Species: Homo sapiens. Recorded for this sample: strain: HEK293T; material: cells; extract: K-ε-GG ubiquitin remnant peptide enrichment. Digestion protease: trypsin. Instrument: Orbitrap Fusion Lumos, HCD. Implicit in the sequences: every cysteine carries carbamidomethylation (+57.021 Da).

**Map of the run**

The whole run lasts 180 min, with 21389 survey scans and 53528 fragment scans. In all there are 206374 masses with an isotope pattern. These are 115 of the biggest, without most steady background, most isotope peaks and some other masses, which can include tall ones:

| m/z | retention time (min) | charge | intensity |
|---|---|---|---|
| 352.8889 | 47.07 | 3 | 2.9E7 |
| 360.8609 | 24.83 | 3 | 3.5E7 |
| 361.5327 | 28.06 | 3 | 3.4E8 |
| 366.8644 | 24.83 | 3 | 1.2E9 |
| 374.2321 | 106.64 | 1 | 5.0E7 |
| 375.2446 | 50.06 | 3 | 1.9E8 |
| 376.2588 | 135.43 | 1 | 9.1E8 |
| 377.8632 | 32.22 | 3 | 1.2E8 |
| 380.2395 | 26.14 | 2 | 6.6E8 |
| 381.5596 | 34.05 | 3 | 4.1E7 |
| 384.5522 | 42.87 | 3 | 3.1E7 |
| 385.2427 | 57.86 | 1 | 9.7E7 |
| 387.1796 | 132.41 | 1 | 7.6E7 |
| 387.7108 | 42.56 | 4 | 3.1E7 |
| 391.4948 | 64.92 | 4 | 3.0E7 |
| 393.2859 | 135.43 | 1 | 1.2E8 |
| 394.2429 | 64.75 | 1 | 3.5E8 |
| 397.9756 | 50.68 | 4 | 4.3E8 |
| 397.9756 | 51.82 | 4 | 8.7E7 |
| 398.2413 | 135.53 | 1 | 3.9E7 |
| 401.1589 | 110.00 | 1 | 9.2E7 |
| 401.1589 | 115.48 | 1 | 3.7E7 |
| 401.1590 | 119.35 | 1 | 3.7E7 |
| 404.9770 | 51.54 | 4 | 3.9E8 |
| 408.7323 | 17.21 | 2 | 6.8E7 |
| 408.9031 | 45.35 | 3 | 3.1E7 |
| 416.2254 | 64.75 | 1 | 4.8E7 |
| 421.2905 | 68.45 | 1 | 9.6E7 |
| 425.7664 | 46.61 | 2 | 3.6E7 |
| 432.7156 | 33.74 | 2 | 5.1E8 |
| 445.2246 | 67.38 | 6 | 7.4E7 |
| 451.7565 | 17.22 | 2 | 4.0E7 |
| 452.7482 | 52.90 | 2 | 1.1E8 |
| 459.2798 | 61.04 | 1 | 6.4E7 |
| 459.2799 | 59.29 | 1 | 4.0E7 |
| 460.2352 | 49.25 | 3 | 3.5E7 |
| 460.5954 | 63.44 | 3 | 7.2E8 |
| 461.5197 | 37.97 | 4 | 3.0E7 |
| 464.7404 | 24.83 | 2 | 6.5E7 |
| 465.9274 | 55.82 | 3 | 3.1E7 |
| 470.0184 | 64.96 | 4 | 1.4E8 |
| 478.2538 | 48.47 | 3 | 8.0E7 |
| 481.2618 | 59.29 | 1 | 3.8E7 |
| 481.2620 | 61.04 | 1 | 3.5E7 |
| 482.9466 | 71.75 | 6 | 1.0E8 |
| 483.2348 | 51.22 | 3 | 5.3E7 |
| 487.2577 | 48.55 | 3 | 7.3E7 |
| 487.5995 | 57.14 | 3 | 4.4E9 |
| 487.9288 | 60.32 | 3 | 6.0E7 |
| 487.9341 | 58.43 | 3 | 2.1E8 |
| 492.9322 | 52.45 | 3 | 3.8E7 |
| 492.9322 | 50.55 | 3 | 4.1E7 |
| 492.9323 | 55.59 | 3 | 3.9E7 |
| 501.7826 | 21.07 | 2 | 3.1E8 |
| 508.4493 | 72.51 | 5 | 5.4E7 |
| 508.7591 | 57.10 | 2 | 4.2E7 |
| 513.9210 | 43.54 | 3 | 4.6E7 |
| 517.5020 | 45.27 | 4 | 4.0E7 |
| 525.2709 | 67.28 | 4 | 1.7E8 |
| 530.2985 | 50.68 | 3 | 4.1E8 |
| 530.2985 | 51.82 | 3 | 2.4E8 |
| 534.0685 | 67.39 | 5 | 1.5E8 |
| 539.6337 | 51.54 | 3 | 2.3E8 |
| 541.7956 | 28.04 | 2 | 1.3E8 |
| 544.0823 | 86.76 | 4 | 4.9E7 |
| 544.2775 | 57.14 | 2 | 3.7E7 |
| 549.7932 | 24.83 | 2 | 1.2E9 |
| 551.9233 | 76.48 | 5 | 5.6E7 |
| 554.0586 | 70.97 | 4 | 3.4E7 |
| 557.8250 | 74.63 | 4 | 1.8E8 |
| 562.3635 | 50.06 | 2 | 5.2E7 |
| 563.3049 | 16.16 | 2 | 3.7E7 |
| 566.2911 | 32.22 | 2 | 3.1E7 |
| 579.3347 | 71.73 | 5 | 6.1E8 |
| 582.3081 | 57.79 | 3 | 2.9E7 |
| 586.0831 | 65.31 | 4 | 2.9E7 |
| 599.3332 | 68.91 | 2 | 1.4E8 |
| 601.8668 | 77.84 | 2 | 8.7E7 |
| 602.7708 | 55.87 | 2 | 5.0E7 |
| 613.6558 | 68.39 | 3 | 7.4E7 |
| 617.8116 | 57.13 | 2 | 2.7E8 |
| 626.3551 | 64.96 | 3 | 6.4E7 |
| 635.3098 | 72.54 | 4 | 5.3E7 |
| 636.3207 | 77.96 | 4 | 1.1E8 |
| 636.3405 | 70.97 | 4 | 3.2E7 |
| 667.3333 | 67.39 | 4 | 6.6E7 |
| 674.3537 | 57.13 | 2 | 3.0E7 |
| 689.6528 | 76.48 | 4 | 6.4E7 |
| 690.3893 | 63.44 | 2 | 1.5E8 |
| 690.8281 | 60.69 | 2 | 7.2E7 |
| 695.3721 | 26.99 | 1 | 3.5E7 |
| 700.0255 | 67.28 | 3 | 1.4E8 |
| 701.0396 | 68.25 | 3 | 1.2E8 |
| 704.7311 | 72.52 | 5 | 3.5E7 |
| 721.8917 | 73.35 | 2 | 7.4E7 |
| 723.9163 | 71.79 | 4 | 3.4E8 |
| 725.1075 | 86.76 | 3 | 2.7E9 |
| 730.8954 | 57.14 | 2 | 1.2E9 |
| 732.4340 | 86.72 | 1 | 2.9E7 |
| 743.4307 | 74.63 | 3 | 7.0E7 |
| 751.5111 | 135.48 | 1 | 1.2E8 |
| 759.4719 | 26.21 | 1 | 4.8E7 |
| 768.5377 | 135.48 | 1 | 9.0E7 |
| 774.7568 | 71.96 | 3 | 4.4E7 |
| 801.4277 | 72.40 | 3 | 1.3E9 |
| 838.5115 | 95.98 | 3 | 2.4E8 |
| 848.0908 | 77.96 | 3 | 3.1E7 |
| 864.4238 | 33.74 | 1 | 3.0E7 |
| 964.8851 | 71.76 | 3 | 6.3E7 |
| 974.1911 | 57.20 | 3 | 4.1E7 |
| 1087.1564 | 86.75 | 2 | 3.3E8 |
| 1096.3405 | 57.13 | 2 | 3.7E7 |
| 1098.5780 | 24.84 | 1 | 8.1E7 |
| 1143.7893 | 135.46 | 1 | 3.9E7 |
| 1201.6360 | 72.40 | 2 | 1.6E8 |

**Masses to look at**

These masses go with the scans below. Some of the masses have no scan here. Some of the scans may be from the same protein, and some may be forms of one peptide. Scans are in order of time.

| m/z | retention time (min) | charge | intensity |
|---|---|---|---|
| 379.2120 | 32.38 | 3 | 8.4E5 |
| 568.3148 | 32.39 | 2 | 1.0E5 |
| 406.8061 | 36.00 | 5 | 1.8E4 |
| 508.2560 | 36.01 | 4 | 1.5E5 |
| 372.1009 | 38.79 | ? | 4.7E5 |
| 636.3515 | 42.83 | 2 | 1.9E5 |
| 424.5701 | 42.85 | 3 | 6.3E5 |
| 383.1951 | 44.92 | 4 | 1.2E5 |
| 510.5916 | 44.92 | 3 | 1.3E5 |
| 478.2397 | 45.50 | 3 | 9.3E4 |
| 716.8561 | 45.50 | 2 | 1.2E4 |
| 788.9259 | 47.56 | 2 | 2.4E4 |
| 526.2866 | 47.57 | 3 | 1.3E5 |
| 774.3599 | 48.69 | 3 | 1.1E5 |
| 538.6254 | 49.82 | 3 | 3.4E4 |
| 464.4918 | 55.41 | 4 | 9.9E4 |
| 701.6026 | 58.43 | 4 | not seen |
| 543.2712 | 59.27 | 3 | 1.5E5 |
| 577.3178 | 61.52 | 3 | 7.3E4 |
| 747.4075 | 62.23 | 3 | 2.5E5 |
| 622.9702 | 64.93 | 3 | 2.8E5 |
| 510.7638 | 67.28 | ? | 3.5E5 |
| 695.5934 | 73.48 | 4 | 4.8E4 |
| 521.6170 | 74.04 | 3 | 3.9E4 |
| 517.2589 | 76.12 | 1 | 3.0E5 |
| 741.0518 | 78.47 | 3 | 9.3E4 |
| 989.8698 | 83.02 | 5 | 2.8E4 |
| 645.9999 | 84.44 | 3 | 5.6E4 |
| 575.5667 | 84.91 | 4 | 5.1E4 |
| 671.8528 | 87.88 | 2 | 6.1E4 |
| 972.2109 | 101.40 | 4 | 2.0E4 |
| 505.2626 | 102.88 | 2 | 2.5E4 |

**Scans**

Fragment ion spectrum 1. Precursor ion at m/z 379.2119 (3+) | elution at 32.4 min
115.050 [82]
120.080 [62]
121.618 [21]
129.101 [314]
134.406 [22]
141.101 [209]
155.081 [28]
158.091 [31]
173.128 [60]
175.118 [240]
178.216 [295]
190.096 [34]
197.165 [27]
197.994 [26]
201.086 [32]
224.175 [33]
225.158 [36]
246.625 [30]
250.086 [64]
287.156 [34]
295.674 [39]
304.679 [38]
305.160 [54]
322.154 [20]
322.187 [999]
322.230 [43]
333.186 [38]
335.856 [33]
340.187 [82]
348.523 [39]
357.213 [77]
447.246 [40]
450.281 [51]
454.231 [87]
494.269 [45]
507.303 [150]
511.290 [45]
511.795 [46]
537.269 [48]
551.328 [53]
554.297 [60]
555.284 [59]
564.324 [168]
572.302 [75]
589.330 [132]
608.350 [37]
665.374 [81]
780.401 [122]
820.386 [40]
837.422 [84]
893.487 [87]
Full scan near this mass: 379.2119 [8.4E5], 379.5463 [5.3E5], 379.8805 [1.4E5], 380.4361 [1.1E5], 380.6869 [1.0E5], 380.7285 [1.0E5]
Annotated peaks: 175.118 (y1) | 322.187 (y2) | 564.324 (y3) | 665.374 (y4) | 333.186 (y4²⁺) | 357.213 (b3) | 572.302 (b5) | 158.091 (y1-NH3) | 305.160 (y2-NH3) | 224.175 (b2-H2O) | 225.158 (b2-NH3) | 340.187 (b3-NH3) | 454.231 (b4-NH3) | 554.297 (b5-H2O) | 120.080 (imm(F))
Peptide call: KLDNTK(gg)FR, 0.99

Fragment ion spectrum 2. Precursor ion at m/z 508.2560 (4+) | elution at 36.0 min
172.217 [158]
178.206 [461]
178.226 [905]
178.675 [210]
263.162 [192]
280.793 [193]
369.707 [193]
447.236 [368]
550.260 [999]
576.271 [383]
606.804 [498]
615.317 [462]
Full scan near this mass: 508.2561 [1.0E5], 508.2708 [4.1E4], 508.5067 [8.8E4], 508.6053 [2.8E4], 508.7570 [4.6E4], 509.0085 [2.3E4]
Annotated peaks: 447.236 (y4) | 576.271 (y5) | 550.260 (b9²⁺) | 606.804 (b10²⁺)
Peptide call: IRRDEEGNEIK(gg)ESNAR, 0.90

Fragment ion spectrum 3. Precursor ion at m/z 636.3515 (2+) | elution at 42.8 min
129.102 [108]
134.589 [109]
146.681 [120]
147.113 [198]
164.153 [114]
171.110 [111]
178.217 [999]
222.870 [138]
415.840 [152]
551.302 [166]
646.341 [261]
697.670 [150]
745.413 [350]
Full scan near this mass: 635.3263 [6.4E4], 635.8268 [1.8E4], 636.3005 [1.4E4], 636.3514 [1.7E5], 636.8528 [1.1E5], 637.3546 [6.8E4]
Annotated peaks: 147.113 (y1) | 646.341 (y5) | 745.413 (y6) | 551.302 (y8²⁺) | 171.110 (b2) | 129.102 (y1-H2O)
Peptide call: LGNK(gg)VQELEK, 0.90

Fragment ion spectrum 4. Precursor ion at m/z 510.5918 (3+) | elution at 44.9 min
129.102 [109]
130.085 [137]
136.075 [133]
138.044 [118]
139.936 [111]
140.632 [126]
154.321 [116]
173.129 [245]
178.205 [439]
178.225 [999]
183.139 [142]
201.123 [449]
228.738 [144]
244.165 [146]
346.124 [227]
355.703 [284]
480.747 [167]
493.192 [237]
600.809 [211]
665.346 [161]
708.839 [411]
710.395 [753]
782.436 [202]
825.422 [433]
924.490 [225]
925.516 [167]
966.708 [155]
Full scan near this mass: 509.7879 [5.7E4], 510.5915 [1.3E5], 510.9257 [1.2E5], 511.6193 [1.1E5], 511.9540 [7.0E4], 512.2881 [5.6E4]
Annotated peaks: 710.395 (y5) | 355.703 (y5²⁺) | 825.422 (y6) | 924.490 (y7) | 600.809 (y9²⁺) | 708.839 (y11²⁺) | 201.123 (b2) | 129.102 (y1-H2O) | 130.085 (y1-NH3) | 173.129 (a2) | 346.124 (internal SEE) | 493.192 (internal SEEF)
Peptide call: LSEEFVDPK(gg)SHK, 0.98

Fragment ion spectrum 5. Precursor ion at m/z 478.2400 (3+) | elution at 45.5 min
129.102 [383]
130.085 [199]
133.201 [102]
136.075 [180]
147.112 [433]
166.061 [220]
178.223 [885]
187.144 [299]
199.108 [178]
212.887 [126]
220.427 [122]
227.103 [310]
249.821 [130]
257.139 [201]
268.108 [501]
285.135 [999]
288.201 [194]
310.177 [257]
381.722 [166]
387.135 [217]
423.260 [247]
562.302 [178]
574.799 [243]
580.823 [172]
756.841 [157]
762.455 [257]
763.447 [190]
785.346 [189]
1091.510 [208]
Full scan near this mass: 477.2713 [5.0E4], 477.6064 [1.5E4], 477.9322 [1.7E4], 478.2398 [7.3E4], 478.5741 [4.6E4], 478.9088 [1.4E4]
Annotated peaks: 147.112 (y1) | 310.177 (y2) | 423.260 (y3) | 762.455 (y5) | 381.722 (y5²⁺) | 574.799 (y8²⁺) | 285.135 (b2) | 129.102 (y1-H2O) | 130.085 (y1-NH3) | 257.139 (a2) | 199.108 (internal PE-CO) | 227.103 (internal PE) | 387.135 (internal PEC) | 136.075 (imm(Y))
Peptide call: FHPECPK(gg)LYK, 0.99

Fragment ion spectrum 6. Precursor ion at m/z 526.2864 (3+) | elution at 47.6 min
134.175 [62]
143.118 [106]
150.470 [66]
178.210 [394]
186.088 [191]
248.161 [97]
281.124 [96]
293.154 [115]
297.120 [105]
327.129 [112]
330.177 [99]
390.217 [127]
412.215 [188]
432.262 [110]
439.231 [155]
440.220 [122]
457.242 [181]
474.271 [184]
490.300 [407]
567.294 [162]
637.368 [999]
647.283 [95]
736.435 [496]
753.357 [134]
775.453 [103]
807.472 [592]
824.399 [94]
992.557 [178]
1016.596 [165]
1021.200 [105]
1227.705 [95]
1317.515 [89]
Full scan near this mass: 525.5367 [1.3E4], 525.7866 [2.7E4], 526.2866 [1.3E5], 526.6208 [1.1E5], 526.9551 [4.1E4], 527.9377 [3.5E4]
Annotated peaks: 248.161 (y2) | 490.300 (y3) | 637.368 (y4) | 736.435 (y5) | 807.472 (y6) | 992.557 (y8) | 186.088 (b2) | 457.242 (b5) | 327.129 (b4-NH3) | 439.231 (b5-H2O) | 567.294 (b6-H2O) | 753.357 (b8-NH3) | 824.399 (b9-NH3) | 390.217 (internal FK(gg))
Peptide call: QGTGLQGQAVFK(gg)TK, 0.99

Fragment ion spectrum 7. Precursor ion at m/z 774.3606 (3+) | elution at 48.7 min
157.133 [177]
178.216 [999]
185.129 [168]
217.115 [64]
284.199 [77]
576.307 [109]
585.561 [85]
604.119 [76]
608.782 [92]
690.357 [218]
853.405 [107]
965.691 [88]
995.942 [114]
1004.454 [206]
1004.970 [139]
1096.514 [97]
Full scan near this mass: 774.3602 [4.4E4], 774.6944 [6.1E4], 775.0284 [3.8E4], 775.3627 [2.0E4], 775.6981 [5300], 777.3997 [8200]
Annotated peaks: 576.307 (y5) | 690.357 (y6) | 853.405 (y7) | 1096.514 (y9) | 1004.454 (y16²⁺) | 185.129 (b2) | 995.942 (y16-NH3²⁺) | 157.133 (a2)
Peptide call: AIEPQK(gg)EEADENYNSVNTR, 0.90

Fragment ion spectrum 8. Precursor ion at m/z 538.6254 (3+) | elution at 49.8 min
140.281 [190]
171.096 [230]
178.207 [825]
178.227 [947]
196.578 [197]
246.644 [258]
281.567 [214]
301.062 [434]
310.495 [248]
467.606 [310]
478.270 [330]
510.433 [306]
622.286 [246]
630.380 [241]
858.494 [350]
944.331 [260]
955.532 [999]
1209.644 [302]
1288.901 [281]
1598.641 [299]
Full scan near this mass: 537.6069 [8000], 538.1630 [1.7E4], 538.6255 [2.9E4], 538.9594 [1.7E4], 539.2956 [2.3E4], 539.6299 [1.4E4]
Annotated peaks: 630.380 (y4) | 858.494 (y6) | 955.532 (y7) | 478.270 (y7²⁺)
Peptide call: LATNTSAPDLK(gg)NVR, 0.60 or something unlisted, 0.40

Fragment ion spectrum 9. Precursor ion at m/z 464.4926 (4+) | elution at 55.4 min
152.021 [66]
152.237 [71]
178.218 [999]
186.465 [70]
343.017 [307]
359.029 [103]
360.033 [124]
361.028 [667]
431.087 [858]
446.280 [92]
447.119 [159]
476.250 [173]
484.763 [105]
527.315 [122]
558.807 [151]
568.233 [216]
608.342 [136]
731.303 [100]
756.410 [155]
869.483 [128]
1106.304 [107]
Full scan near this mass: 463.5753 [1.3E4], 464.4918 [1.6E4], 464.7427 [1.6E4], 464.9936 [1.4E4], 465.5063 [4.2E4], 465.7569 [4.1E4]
Annotated peaks: 756.410 (y5) | 869.483 (y6) | 527.315 (y8²⁺) | 568.233 (b5) | 731.303 (b6)
Peptide call: HTAEEYAALLTK(gg)HTR, 0.90

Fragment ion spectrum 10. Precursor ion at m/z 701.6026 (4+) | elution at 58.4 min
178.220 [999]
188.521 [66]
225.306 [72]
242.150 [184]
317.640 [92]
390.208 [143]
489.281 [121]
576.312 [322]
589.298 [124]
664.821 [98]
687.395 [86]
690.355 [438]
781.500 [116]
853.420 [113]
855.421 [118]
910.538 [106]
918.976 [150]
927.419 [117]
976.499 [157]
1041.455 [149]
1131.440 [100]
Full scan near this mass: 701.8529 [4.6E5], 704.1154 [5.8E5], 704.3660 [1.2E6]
Against scan 7, this peptide measures about 482.32 Da heavier. Shared peaks include that scan's y5, y6 and y7.
Annotated peaks: 390.208 (y3) | 489.281 (y4) | 576.312 (y5) | 690.355 (y6) | 853.420 (y7) | 242.150 (b2) | 781.500 (b6) | 910.538 (b7) | 918.976 (b15²⁺)
Peptide call: LQLK(gg)AIEPQKEEADENYNSVNTR, 0.85 or something unlisted, 0.15

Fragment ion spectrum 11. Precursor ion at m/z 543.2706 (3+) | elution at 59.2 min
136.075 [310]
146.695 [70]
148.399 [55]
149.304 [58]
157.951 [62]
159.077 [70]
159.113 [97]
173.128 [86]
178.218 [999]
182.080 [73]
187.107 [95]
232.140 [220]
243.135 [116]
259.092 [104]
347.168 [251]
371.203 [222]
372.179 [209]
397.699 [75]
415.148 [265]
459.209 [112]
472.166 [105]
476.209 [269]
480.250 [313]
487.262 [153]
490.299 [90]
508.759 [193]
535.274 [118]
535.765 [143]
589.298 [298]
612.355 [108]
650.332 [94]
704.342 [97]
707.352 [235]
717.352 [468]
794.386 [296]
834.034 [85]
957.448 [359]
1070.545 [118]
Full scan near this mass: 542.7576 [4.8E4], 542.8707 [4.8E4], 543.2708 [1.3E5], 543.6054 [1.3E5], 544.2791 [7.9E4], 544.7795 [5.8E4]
Annotated peaks: 490.299 (y3) | 650.332 (y4) | 707.352 (y5) | 794.386 (y6) | 397.699 (y6²⁺) | 957.448 (y7) | 1070.545 (y8) | 535.765 (y8²⁺) | 187.107 (b2) | 159.113 (a2) | 372.179 (internal LEE) | 459.209 (internal SLEE) | 136.075 (imm(Y))
Peptide call: VSLEEIYSGCTK(gg)K, 0.80 or VSLEEIYSGCTKK(gg), 0.15
The doubt is over which residue is modified.

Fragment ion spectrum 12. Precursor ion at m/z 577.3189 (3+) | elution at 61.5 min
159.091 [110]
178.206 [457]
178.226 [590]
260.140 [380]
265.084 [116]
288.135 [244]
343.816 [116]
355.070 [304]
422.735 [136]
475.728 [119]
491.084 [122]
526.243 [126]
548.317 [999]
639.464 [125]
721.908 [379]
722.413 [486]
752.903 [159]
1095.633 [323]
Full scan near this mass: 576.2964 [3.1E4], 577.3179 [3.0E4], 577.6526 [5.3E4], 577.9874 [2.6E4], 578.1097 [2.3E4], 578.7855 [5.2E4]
Annotated peaks: 1095.633 (y8) | 548.317 (y8²⁺) | 721.908 (y11²⁺) | 288.135 (b2) | 260.140 (a2) | 159.091 (imm(W)) | 722.413 (y11²⁺ isotope)
Peptide call: TWFSIPEK(gg)NRPLK, 0.55 or something unlisted, 0.45

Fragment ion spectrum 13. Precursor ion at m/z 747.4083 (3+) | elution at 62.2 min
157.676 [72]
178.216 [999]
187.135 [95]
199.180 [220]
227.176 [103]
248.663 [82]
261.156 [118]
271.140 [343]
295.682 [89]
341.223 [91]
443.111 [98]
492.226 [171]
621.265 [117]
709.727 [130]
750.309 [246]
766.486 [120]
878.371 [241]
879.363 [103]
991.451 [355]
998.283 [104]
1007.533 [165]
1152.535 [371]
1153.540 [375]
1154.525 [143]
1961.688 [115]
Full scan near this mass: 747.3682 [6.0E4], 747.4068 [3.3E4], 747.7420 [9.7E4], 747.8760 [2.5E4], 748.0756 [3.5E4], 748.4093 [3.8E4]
Annotated peaks: 492.226 (y4) | 621.265 (y5) | 750.309 (y6) | 878.371 (y7) | 991.451 (y8) | 1007.533 (y16²⁺) | 227.176 (b2) | 341.223 (b3) | 199.180 (a2) | 766.486 (internal PLSLK(gg)L)
Peptide call: LLNQKPLSLK(gg)LQEEGMER, 0.80 or LLNQK(gg)PLSLKLQEEGMER, 0.10
The doubt is over which residue is modified.

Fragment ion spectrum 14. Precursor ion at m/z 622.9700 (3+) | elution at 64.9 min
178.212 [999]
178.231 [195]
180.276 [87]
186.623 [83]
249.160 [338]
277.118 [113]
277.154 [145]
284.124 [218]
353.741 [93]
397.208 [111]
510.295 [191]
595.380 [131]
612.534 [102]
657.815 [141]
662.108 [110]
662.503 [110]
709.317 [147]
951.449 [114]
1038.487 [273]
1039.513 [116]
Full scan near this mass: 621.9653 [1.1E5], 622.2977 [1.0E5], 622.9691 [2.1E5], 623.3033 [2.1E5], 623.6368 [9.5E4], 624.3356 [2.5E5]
Annotated peaks: 709.317 (y6) | 951.449 (y7) | 1038.487 (y8) | 657.815 (y10²⁺) | 277.154 (b2) | 249.160 (a2)
Peptide call: LYEFYLSK(gg)CSESVK, 0.90

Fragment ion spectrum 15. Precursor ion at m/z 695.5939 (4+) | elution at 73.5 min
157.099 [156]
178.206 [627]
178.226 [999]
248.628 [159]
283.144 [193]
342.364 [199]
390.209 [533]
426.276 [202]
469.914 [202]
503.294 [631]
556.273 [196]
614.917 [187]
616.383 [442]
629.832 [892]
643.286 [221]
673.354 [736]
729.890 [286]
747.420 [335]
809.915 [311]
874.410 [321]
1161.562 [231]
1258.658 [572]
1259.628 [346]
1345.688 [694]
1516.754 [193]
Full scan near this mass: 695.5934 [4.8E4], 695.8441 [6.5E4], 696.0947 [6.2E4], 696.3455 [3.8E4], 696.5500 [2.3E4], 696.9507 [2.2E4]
Annotated peaks: 390.209 (y4) | 503.294 (y5) | 616.383 (y6) | 747.420 (y7) | 1258.658 (y11) | 629.832 (y11²⁺) | 1345.688 (y12) | 673.354 (y12²⁺) | 729.890 (y13²⁺) | 809.915 (y14²⁺) | 874.410 (b8) | 1161.562 (b11) | 643.286 (internal PDGK(gg)M)
Peptide call: WKGDNSSVSSLCISPDGK(gg)MLLSAGR, 0.90

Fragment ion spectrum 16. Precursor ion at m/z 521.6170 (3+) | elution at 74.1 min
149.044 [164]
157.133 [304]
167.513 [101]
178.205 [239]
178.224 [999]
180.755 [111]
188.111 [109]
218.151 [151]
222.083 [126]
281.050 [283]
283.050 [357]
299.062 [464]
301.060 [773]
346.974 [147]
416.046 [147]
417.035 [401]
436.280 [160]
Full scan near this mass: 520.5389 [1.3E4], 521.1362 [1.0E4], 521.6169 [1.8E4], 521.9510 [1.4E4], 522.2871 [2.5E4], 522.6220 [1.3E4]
Annotated peaks: 218.151 (y2) | 436.280 (y7²⁺) | 157.133 (a2)
Peptide call: AIDMFNK(gg)AINLAK, 0.40 or AIDMFNKAINLAK(gg), 0.20 or something unlisted, 0.40
The doubt is over which residue is modified.

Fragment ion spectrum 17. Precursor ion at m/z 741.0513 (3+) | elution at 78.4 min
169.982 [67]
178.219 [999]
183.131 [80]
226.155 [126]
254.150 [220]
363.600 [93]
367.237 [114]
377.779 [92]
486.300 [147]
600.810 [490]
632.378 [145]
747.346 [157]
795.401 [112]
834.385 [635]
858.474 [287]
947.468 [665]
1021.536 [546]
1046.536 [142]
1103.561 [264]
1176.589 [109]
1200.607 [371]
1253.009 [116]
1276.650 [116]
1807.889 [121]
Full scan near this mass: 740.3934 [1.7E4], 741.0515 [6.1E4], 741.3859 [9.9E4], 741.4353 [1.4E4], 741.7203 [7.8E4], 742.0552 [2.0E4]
Annotated peaks: 747.346 (y6) | 834.385 (y7) | 947.468 (y8) | 1046.536 (y9) | 1103.561 (y10) | 1200.607 (y11) | 600.810 (y11²⁺) | 632.378 (b4) | 858.474 (b6) | 1021.536 (b7) | 254.150 (internal PGV) | 367.237 (internal PGVL)
Peptide call: YK(gg)LLPEYPGVLSDVQEEK, 0.99

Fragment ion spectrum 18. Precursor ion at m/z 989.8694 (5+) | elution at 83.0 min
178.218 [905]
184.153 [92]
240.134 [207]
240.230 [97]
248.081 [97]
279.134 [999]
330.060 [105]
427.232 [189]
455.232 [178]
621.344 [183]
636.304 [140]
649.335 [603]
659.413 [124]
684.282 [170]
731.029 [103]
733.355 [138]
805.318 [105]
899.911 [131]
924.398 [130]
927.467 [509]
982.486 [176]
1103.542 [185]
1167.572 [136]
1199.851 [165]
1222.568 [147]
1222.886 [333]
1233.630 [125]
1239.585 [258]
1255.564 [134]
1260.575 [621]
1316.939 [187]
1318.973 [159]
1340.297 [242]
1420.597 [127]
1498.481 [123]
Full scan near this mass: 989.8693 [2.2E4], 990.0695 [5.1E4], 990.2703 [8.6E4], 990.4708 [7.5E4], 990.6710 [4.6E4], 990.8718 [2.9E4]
Annotated peaks: -
Peptide call: unknown

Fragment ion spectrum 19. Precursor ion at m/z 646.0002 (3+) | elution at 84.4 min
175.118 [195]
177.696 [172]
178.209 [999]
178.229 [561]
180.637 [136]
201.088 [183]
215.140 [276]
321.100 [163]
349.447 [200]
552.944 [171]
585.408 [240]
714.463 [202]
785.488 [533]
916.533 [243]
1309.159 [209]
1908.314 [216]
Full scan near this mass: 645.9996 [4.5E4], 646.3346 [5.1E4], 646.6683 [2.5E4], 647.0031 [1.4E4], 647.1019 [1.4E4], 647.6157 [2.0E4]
Annotated peaks: 175.118 (y1) | 585.408 (y5) | 714.463 (y6) | 785.488 (y7) | 916.533 (y8) | 215.140 (a2)
Peptide call: EIDAEGK(gg)YMAEALLLR, 0.90

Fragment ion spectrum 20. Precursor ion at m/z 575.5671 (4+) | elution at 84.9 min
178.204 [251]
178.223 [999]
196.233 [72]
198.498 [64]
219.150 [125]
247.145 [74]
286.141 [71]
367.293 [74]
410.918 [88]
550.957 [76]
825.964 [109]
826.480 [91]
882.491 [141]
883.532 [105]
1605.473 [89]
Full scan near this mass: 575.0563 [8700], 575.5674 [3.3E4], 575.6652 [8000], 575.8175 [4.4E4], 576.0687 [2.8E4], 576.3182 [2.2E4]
Annotated peaks: 825.964 (y15²⁺) | 882.491 (y16²⁺) | 247.145 (b2) | 219.150 (a2)
Peptide call: VFSAMLAIHSNKPALWIMAAK, 0.60 or something unlisted, 0.40

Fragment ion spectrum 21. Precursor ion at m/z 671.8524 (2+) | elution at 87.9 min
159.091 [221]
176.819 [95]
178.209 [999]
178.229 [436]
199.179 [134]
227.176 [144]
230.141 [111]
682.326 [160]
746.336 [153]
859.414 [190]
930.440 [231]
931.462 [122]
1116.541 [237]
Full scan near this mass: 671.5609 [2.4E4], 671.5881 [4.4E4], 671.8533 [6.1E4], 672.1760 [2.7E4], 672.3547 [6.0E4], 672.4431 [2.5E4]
Annotated peaks: 746.336 (y5) | 859.414 (y6) | 930.440 (y7) | 1116.541 (y8) | 227.176 (b2) | 199.179 (a2) | 159.091 (imm(W))
Peptide call: ILWALYFNM(ox)R, 0.45 or LLWALYFNM(ox)R, 0.45
I/L variants: identical fragment masses.

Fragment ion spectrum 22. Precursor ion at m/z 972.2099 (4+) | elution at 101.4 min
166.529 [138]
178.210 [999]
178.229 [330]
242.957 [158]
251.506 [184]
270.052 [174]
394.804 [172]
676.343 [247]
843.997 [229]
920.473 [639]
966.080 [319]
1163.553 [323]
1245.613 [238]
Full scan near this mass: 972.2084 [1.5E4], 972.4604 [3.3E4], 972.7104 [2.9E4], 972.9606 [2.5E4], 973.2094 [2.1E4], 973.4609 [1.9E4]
Annotated peaks: 676.343 (y5) | 920.473 (y7) | 1163.553 (y9)
Peptide call: SK(gg)DEEADNDNYEVLFNLEELKLDQPFIDCIR, 0.30 or SKDEEADNDNYEVLFNLEELK(gg)LDQPFIDCIR, 0.30 or something unlisted, 0.40
The doubt is over which residue is modified.

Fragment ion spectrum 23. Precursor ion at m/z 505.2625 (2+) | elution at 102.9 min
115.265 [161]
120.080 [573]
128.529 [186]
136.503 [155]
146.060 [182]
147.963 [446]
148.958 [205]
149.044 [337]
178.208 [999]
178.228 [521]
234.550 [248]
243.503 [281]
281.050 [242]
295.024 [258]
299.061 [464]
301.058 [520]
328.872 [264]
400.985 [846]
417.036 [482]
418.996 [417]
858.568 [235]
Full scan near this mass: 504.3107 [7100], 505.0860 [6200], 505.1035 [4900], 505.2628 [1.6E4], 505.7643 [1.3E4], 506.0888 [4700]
Annotated peaks: -
Peptide call: not identified

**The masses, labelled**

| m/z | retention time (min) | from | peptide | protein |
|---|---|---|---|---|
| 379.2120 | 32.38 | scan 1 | KLDNTK(gg)FR | SRSF1 |
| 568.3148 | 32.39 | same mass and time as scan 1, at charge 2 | KLDNTK(gg)FR | SRSF1 |
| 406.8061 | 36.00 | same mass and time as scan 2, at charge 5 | IRRDEEGNEIK(gg)ESNAR | LEO1 |
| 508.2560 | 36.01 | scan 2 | IRRDEEGNEIK(gg)ESNAR | LEO1 |
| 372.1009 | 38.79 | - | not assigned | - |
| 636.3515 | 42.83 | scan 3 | LGNK(gg)VQELEK | STX4 |
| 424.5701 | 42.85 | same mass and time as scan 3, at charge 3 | LGNK(gg)VQELEK | STX4 |
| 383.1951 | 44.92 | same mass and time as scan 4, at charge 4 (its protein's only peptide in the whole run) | LSEEFVDPK(gg)SHK | VANGL2 (rests on one peptide) |
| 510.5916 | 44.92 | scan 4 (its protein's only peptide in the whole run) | LSEEFVDPK(gg)SHK | VANGL2 (rests on one peptide) |
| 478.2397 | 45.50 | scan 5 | FHPECPK(gg)LYK | UTP6 |
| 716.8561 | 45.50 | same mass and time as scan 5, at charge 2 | FHPECPK(gg)LYK | UTP6 |
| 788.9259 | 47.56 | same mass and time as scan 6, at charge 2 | QGTGLQGQAVFK(gg)TK | LEO1 |
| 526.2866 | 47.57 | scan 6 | QGTGLQGQAVFK(gg)TK | LEO1 |
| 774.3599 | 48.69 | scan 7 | AIEPQK(gg)EEADENYNSVNTR | STX4 |
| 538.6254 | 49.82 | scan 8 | LATNTSAPDLK(gg)NVR (uncertain) | MAP4, if the peptide is right |
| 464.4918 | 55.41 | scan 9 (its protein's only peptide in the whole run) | HTAEEYAALLTK(gg)HTR | NMRAL1 (rests on one peptide) |
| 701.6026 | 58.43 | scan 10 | LQLK(gg)AIEPQKEEADENYNSVNTR | STX4 |
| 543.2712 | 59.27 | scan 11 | VSLEEIYSGCTK(gg)K (site uncertain) | DNAJB1 |
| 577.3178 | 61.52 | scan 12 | TWFSIPEK(gg)NRPLK (uncertain) | DHFR (or a close relative), if the peptide is right |
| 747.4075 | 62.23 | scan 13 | LLNQKPLSLK(gg)LQEEGMER (site uncertain) | LRSAM1 |
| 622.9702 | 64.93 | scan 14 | LYEFYLSK(gg)CSESVK | ZMYM4 |
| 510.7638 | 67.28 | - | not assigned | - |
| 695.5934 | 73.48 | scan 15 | WKGDNSSVSSLCISPDGK(gg)MLLSAGR | WDR43 |
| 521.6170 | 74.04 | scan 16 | AIDMFNK(gg)AINLAK (only a guess) | TOMM70, if the peptide is right |
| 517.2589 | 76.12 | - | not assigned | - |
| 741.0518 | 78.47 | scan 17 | YK(gg)LLPEYPGVLSDVQEEK | DHFR |
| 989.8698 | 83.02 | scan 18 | not assigned | - |
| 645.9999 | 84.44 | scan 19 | EIDAEGK(gg)YMAEALLLR | TOMM70 |
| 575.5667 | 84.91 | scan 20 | VFSAMLAIHSNKPALWIMAAK (uncertain) | UTP6, if the peptide is right |
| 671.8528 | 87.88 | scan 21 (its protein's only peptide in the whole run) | ILWALYFNM(ox)R (I or L uncertain) | CHM (or a close relative) (rests on one peptide) |
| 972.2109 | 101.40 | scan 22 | SK(gg)DEEADNDNYEVLFNLEELKLDQPFIDCIR (only a guess) | PREPL, if the peptide is right |
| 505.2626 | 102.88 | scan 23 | not assigned | - |

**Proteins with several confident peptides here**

- Scans 2 and 6: 2 peptides of RNA polymerase-associated protein LEO1 (LEO1, Q8WVC0). These scans cover residues 424-439 and 475-488 of its 666 residues.
- Scans 3, 7 and 10: 3 peptides of Syntaxin-4 (STX4, Q12846). These scans cover residues 55-64 and 99-121 of its 297 residues.